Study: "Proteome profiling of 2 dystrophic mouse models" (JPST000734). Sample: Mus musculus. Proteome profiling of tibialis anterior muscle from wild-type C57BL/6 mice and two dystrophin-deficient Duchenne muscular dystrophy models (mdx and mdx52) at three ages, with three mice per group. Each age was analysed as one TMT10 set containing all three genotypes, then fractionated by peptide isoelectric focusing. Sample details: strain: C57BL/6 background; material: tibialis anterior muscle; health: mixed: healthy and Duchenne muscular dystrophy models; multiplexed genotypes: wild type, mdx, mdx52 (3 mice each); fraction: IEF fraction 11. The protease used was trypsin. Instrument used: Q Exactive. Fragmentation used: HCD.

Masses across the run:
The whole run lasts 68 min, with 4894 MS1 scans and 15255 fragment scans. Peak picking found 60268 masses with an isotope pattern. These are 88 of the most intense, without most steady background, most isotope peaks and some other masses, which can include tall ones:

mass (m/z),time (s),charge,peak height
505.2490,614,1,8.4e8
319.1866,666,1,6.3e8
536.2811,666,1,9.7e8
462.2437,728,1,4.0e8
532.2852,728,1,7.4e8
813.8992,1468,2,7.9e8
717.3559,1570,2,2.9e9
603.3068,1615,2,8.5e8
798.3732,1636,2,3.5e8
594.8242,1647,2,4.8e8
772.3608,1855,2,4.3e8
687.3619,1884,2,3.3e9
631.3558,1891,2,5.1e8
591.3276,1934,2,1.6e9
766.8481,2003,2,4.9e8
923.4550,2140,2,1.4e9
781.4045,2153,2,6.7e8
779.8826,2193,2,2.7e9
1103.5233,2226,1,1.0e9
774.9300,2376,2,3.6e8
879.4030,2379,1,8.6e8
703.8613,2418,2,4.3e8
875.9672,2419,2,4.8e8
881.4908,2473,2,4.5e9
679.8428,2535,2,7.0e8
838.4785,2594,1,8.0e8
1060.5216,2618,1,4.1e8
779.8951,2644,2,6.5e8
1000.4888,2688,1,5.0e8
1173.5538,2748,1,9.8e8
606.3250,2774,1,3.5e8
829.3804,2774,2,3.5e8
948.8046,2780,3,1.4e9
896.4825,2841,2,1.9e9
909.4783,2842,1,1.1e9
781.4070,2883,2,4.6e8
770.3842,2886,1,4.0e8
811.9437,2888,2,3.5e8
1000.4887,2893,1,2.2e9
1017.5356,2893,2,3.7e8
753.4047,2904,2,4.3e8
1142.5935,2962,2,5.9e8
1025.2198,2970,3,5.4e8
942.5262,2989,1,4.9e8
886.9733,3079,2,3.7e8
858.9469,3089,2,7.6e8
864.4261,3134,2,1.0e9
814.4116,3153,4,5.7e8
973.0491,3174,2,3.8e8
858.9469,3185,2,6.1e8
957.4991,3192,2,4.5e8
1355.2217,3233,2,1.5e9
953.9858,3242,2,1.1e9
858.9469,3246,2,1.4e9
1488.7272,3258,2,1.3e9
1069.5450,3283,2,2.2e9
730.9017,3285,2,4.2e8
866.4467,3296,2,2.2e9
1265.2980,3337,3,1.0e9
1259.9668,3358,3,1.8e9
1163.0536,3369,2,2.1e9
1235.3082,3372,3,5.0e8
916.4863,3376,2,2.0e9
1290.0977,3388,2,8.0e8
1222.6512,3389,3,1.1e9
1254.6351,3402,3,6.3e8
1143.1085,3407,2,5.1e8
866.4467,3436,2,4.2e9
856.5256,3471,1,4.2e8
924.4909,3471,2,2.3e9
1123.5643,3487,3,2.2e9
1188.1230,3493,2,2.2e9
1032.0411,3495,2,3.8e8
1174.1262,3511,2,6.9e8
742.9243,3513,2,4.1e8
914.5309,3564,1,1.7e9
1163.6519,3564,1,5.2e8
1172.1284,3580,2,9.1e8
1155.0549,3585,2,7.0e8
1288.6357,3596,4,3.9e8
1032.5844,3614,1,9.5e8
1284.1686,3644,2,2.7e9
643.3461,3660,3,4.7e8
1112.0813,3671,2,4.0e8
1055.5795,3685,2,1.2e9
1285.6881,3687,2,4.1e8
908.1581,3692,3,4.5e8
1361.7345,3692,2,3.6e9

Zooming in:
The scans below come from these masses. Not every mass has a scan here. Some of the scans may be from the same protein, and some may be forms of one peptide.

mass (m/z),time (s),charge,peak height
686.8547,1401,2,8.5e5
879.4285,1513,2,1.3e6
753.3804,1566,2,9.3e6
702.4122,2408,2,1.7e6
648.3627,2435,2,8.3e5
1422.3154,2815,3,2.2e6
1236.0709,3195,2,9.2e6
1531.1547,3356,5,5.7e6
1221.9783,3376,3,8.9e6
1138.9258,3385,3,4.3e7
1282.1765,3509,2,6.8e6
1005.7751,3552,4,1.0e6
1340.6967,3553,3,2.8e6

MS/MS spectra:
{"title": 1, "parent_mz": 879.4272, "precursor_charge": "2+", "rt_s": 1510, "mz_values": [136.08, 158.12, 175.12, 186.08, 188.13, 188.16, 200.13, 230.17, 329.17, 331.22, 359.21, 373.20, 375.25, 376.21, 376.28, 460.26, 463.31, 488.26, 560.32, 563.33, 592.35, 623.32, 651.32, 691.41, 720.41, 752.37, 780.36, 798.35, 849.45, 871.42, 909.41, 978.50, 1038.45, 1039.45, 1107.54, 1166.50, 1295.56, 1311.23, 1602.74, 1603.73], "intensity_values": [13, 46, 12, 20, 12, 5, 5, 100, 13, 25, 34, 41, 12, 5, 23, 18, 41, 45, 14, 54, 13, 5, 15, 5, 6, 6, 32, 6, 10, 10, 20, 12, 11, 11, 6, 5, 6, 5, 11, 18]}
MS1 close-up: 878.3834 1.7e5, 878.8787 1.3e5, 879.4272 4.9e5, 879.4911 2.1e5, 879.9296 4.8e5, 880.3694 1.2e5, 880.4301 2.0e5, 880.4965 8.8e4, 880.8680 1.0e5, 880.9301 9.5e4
Peak identities: 376.28 y1 +K[TMT6plex], 463.31 y2 +S, 592.35 y3 +E, 720.41 y4 +Q, 849.45 y5 +E, 978.50 y6 +E, 1107.54 y7 +E, 359.21 b1 +[TMT6plex]-E, 488.26 b2 +Q[Deamidated], 651.32 b3 +Y, 780.36 b4 +E, 909.41 b5 +E, 1038.45 b6 +E, 1166.50 b7 +Q, 1295.56 b8 +E, 331.22 a1, 460.26 a2, 623.32 a3, 752.37 a4, 136.08 imm. Y, 230.17 whole tag, 1039.45 b6 isotope
Assignment: [TMT6plex]-EQ[Deamidated]YEEEQESK[TMT6plex]
Confidence: almost certain
Also possible: nothing close
Protein: Myosin-2 (Myh2, G3UW82)

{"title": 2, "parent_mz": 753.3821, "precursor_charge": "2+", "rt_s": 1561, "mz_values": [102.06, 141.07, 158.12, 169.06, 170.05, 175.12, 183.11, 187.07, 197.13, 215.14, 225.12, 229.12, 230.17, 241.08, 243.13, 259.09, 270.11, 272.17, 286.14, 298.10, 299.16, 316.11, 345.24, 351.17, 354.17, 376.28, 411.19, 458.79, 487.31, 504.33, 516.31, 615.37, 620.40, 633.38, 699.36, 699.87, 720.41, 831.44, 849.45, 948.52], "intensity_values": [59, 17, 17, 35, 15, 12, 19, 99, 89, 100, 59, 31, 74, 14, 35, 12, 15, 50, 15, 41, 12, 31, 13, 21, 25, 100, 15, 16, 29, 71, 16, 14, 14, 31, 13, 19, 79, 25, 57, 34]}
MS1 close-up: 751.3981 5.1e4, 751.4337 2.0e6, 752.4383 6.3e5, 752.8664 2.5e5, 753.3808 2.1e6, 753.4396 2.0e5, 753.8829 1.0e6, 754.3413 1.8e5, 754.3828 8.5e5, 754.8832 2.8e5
Peak identities: 376.28 y1 +K[TMT6plex], 504.33 y2 +Q, 633.38 y3 +E, 720.41 y4 +S, 849.45 y5 +E, 948.52 y6 +V, 243.13 b2 +EL, 487.31 y2-NH3, 615.37 y3-H2O, 831.44 y5-H2O, 225.12 b2-H2O, 354.17 b3-H2O, 411.19 b4-H2O, 102.06 a1, 215.14 a2, 169.06 internal EG-H2O, 187.07 internal EG, 229.12 internal EV, 286.14 internal GEV, 298.10 internal EGE-H2O, 316.11 internal EGE, 230.17 whole tag
Assignment: ELEGEVESEQK[TMT6plex]
Confidence: almost certain
Also possible: nothing close
Protein: Myosin-2 (Myh2, G3UW82)

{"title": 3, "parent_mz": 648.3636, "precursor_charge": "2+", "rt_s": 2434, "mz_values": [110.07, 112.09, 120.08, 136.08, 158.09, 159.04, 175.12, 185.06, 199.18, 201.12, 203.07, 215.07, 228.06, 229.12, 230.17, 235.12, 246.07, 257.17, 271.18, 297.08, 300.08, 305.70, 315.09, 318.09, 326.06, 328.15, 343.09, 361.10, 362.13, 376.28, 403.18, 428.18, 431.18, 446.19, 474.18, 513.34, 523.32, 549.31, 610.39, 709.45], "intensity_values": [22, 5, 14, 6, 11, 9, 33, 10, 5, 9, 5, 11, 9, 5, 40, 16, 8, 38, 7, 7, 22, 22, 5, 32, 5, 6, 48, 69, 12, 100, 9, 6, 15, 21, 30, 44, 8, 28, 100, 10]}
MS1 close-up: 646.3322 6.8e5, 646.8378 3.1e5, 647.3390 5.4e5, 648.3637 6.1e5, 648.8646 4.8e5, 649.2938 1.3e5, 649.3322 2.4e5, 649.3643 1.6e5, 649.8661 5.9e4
Peak identities: none
Assignment: no peptide assigned

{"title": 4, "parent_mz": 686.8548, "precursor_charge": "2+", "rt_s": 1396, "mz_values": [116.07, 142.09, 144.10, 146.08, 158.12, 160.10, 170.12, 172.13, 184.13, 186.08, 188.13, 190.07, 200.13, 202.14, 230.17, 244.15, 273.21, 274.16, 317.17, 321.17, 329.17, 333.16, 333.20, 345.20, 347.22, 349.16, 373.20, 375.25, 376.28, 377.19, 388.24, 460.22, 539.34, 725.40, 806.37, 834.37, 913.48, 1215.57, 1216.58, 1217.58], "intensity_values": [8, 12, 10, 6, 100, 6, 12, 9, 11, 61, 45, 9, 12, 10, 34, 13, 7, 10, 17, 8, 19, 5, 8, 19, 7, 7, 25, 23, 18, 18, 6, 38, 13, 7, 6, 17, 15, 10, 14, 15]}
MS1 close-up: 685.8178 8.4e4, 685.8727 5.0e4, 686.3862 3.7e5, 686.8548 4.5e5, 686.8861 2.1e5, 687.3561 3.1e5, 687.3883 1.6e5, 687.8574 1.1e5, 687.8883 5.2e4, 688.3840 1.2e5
Peak identities: 376.28 y1 +K[TMT6plex], 539.34 y2 +Y, 725.40 y4 +GE, 913.48 y6 +TS, 345.20 b1 +[TMT6plex]-N[Deamidated], 460.22 b2 +D, 834.37 b6, 806.37 a6, 230.17 whole tag
Assignment: [TMT6plex]-N[Deamidated]DTSGEYK[TMT6plex]
Confidence: almost certain
Also possible: nothing close
Protein: Annexin A6 (Anxa6, P14824)

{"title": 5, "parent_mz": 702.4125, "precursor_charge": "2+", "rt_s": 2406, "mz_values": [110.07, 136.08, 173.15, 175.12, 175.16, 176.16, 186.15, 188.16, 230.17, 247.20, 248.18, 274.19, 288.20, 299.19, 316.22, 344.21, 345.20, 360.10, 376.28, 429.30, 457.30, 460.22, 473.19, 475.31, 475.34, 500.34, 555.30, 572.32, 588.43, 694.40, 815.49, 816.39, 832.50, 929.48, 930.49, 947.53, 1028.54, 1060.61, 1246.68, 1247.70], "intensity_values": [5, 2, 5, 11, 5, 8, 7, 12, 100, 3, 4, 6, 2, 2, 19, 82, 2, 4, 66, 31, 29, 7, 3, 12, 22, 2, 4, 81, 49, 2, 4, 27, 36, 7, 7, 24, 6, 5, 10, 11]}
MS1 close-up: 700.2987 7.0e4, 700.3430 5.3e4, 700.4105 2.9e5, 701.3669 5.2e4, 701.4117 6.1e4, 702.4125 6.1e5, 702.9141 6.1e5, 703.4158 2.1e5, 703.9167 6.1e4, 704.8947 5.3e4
Peak identities: 376.28 y1 +K[TMT6plex], 475.34 y2 +V, 588.43 y3 +I, 832.50 y5 +ED, 947.53 y6 +N[Deamidated], 1060.61 y7 +I, 344.21 b1 +[TMT6plex]-N, 457.30 b2 +I, 572.32 b3 +N[Deamidated], 816.39 b5 +ED, 929.48 b6 +I, 1028.54 b7 +V, 555.30 b3-NH3, 316.22 a1, 429.30 a2, 360.10 internal N[Deamidated]ED, 473.19 internal IN[Deamidated]ED, 230.17 whole tag, 930.49 b6 isotope
Assignment: [TMT6plex]-NIN[Deamidated]EDIVK[TMT6plex]
Confidence: almost certain
Also possible: nothing close
Protein: Caveolin-3 (Cav3, P51637)

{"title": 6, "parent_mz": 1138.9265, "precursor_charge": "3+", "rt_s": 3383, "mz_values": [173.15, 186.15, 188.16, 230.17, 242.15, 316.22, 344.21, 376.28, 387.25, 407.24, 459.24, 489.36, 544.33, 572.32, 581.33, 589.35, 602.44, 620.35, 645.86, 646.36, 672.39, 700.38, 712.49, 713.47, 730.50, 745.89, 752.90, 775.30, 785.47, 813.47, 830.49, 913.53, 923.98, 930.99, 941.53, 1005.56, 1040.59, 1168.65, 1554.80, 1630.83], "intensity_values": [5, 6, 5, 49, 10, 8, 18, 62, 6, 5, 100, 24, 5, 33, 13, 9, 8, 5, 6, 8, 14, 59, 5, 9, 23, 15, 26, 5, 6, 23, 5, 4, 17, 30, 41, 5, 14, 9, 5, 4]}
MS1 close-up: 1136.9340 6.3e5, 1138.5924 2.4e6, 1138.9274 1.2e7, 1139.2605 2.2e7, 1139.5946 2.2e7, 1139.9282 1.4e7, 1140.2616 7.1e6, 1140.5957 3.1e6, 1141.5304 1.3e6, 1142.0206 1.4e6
Peak identities: 376.28 y1 +K[TMT6plex], 489.36 y2 +I, 602.44 y3 +L, 730.50 y4 +Q, 1005.56 y6 +C[Carbamidomethyl]D, 581.33 y7++ +R, 645.86 y8++ +E, 745.89 y10++ +AE, 923.98 y14++, 344.21 b1 +[TMT6plex]-N, 459.24 b2 +D, 572.32 b3 +L, 700.38 b4 +Q, 813.47 b5 +L, 941.53 b6 +Q, 1040.59 b7 +V, 1168.65 b8 +Q, 712.49 y4-H2O, 713.47 y4-NH3, 316.22 a1, 544.33 a3, 672.39 a4, 785.47 a5, 913.53 a6, 242.15 internal LQ, 230.17 whole tag, 646.36 y8++ isotope
Assignment: [TMT6plex]-NDLQLQVQAEAEGLADAEERC[Carbamidomethyl]DQLIK[TMT6plex]
Confidence: almost certain
Also possible: nothing close
Protein: Myosin-2 (Myh2, G3UW82)

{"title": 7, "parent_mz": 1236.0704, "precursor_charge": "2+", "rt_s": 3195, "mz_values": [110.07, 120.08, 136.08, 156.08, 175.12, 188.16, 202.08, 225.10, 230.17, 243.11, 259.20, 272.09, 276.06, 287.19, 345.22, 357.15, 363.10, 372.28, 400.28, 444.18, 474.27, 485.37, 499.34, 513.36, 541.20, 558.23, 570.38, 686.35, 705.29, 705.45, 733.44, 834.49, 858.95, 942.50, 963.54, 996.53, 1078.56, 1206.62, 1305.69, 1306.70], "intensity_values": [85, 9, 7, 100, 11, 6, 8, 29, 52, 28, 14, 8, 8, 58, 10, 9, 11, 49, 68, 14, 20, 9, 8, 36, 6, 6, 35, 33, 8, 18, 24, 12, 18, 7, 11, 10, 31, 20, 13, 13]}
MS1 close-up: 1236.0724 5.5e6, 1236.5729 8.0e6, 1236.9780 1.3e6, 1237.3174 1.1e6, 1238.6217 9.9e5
Peak identities: 156.08 y1 +H, 243.11 y2 +S, 357.15 y3 +N, 444.18 y4 +S, 558.23 y5 +N, 705.29 y6 +F, 287.19 b1 +[TMT6plex]-G, 400.28 b2 +I, 513.36 b3 +L, 570.38 b4 +G, 733.44 b5 +Y, 834.49 b6 +T, 963.54 b7 +E, 1078.56 b8 +D, 1206.62 b9 +Q, 1305.69 b10 +V, 225.10 y2-H2O, 541.20 y5-NH3, 259.20 a1, 372.28 a2, 485.37 a3, 705.45 a5, 202.08 internal NS, 276.06 internal C[Carbamidomethyl]D, 363.10 internal SC[Carbamidomethyl]D, 110.07 imm. H, 120.08 imm. F, 136.08 imm. Y, 230.17 whole tag, 1306.70 b10 isotope
Assignment: [TMT6plex]-GILGYTEDQVVSC[Carbamidomethyl]DFNSNSH
Confidence: almost certain
Also possible: nothing close
Protein: Glyceraldehyde-3-phosphate dehydrogenase (Gapdh, P16858)

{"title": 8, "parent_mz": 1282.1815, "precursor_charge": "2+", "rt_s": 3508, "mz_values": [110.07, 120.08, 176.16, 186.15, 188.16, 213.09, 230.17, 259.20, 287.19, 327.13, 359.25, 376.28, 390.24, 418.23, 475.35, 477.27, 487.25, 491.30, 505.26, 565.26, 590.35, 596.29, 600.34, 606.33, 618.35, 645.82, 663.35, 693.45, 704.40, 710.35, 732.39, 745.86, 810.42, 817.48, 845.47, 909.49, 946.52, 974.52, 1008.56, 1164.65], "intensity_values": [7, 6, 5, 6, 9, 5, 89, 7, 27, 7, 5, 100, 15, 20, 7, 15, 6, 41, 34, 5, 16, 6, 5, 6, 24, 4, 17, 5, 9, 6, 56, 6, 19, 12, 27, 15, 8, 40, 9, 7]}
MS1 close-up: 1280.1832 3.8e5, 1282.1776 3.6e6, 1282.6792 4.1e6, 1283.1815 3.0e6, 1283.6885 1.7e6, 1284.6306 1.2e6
Peak identities: 376.28 y1 +K[TMT6plex], 491.30 y2 +D, 606.33 y3 +N[Deamidated], 663.35 y4 +G, 810.42 y5 +F, 909.49 y6 +V, 1008.56 y7 +V, 1164.65 y9 +GV, 287.19 b1 +[TMT6plex]-G, 418.23 b2 +M, 505.26 b3 +S, 618.35 b4 +L, 732.39 b5 +N, 845.47 b6 +L, 974.52 b7 +E, 359.25 y1-NH3, 487.25 b3-H2O, 600.34 b4-H2O, 259.20 a1, 390.24 a2, 477.27 a3, 590.35 a4, 704.40 a5, 817.48 a6, 946.52 a7, 213.09 internal PD, 327.13 internal PDN, 120.08 imm. F, 230.17 whole tag
Assignment: [TMT6plex]-GMSLNLEPDNVGVVVFGN[Deamidated]DK[TMT6plex]
Confidence: almost certain
Also possible: nothing close
Protein: ATP synthase F(1) complex subunit alpha, mitochondrial (Atp5f1a, Q03265)

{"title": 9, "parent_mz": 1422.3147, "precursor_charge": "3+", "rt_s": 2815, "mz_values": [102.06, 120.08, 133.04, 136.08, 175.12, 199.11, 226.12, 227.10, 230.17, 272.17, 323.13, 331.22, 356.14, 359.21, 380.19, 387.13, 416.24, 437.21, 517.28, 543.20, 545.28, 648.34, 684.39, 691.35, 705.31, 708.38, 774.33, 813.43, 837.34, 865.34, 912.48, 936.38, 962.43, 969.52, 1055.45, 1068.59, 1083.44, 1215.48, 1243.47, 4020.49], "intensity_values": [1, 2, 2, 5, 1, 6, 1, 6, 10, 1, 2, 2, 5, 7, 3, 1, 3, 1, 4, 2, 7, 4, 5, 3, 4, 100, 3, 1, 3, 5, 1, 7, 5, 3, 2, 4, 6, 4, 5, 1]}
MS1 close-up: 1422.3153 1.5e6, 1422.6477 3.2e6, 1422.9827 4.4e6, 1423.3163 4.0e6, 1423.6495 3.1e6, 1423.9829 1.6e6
Peak identities: 175.12 y1 +R, 272.17 y2 +P, 708.38 y7, 359.21 b1 +[TMT6plex]-E, 416.24 b2 +G, 545.28 b3 +E, 705.31 b4 +C[Carbamidomethyl], 865.34 b5 +C[Carbamidomethyl], 936.38 b6 +A, 1083.44 b7 +F, 1243.47 b8 +C[Carbamidomethyl], 691.35 y7-NH3, 331.22 a1, 517.28 a3, 837.34 a5, 1055.45 a7, 1215.48 a8, 199.11 internal PE-CO, 226.12 internal PQ, 227.10 internal PE, 356.14 internal PEE, 380.19 internal PGPQ, 387.13 internal C[Carbamidomethyl]PE, 437.21 internal PGPQG, 543.20 internal PNSED, 102.06 imm. E, 120.08 imm. F, 133.04 imm. C(cam), 136.08 imm. Y, 230.17 whole tag
Assignment: [TMT6plex]-EGEC[Carbamidomethyl]C[Carbamidomethyl]AFC[Carbamidomethyl]PEEYVSPNSEDVGVEGPK[TMT6plex]GDPGPQGPR
Confidence: highly likely
Also possible: nothing close
Protein: Collagen alpha-1(I) chain (Col1a1, P11087)

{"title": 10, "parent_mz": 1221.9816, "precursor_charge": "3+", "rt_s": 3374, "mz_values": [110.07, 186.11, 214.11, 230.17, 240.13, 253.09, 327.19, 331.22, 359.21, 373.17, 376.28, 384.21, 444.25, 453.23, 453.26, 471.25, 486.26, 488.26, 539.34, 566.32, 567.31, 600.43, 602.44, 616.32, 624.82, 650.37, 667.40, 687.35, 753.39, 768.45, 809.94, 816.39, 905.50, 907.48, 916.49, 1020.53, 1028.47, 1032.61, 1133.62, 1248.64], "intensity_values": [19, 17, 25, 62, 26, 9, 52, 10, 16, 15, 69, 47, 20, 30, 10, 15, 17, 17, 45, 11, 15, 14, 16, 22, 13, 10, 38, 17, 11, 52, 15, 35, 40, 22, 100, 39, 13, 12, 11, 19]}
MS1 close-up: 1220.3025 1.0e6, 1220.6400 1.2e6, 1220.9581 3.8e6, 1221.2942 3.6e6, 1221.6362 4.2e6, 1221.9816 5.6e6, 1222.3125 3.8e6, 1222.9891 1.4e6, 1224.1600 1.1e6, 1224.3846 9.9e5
Peak identities: 376.28 y1 +K[TMT6plex], 602.44 y3 +LL, 1032.61 y15++, 359.21 b1 +[TMT6plex]-E, 488.26 b2 +E, 616.32 b3 +Q, 687.35 b4 +A, 816.39 b5 +E, 1028.47 b7 +PD, 331.22 a1, 373.17 internal GLN[Deamidated]S, 230.17 whole tag
Assignment: [TMT6plex]-EEQAEPDGTEVADK[TMT6plex]AAYLQGLN[Deamidated]SADLLK[TMT6plex]
Confidence: about even
Also possible: [TMT6plex]-EEQAEPDGTEVADK[TMT6plex]AAYLQ[Deamidated]GLNSADLLK[TMT6plex] [less likely]; [TMT6plex]-EEQAEPDGTEVADK[TMT6plex]AAYLQGLNSADLLK[TMT6plex] picked at isotope +1 [less likely]
Protein: Myosin-2 (Myh2, G3UW82)

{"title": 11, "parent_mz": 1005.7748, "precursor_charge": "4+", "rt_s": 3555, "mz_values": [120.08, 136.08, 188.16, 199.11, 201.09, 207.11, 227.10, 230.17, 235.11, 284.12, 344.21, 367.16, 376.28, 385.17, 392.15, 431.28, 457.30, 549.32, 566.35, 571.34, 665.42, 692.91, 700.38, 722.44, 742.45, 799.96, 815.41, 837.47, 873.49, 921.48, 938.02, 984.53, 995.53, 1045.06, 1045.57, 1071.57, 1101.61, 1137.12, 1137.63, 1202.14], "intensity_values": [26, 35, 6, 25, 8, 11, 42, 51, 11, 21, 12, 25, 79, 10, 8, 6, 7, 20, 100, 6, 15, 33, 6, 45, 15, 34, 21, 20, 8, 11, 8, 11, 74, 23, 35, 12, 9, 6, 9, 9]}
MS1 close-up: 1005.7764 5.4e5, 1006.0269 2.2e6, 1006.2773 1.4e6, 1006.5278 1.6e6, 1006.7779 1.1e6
Relative to scan 5, this peptide measures about 2616.26 Da heavier. The peaks in common include that scan's b1, b2 and y1.
Peak identities: 376.28 y1 +K[TMT6plex], 566.35 y2 +W[Trp->Kynurenin], 665.42 y3 +V, 722.44 y4 +G, 837.47 y5 +D, 984.53 y6 +F, 1071.57 y7 +S, 344.21 b1 +[TMT6plex]-N, 457.30 b2 +I, 571.34 b3 +N, 700.38 b4 +E, 815.41 b5 +D, 692.91 b8++ +IVK[TMT6plex], 742.45 b9++ +V, 799.96 b10++ +D, 873.49 b11++ +F, 938.02 b12++ +E, 995.53 b13++ +D, 1045.06 b14++ +V, 1101.61 b15++ +I, 1137.12 b16++ +A, 549.32 y2-NH3, 199.11 internal EP-CO, 201.09 internal AE, 207.11 internal SF-CO, 227.10 internal EP, 235.11 internal SF, 284.12 internal PEG, 385.17 internal PEGT, 392.15 internal DFE, 120.08 imm. F, 136.08 imm. Y, 230.17 whole tag, 1045.57 b14++ isotope
Assignment: [TMT6plex]-NINEDIVK[TMT6plex]VDFEDVIAEPEGTYSFDGVW[Trp->Kynurenin]K[TMT6plex]
Confidence: highly likely
Also possible: nothing close
Protein: Caveolin-3 (Cav3, P51637)

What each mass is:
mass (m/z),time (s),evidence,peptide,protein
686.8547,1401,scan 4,[TMT6plex]-N[Deamidated]DTSGEYK[TMT6plex],Anxa6
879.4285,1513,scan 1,[TMT6plex]-EQ[Deamidated]YEEEQESK[TMT6plex],Myh2
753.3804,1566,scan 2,ELEGEVESEQK[TMT6plex],Myh2
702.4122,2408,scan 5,[TMT6plex]-NIN[Deamidated]EDIVK[TMT6plex],Cav3
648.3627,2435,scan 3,unknown,-
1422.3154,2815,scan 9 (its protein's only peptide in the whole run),[TMT6plex]-EGEC[Carbamidomethyl]C[Carbamidomethyl]AFC[Carbamidomethyl]PEEYVSPNSEDVGVEGPK[TMT6plex]GDPGPQGPR,Col1a1 (rests on one peptide)
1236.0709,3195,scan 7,[TMT6plex]-GILGYTEDQVVSC[Carbamidomethyl]DFNSNSH,Gapdh
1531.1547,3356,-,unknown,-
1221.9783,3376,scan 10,[TMT6plex]-EEQAEPDGTEVADK[TMT6plex]AAYLQGLN[Deamidated]SADLLK[TMT6plex] (modification uncertain),Myh2
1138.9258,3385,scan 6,[TMT6plex]-NDLQLQVQAEAEGLADAEERC[Carbamidomethyl]DQLIK[TMT6plex],Myh2
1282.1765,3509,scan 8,[TMT6plex]-GMSLNLEPDNVGVVVFGN[Deamidated]DK[TMT6plex],Atp5f1a
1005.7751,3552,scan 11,[TMT6plex]-NINEDIVK[TMT6plex]VDFEDVIAEPEGTYSFDGVW[Trp->Kynurenin]K[TMT6plex],Cav3
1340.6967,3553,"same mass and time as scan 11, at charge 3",[TMT6plex]-NINEDIVK[TMT6plex]VDFEDVIAEPEGTYSFDGVW[Trp->Kynurenin]K[TMT6plex],Cav3

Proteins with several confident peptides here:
- Scans 1, 2, 6 and 10: 4 peptides of Myosin-2 (Myh2, G3UW82). These scans cover residues 373-400, 892-917, 1352-1361 and 1828-1838 of its 1942 residues.
- Scans 5 and 11: 2 peptides of Caveolin-3 (Cav3, P51637). These scans cover residues 31-59 of its 151 residues.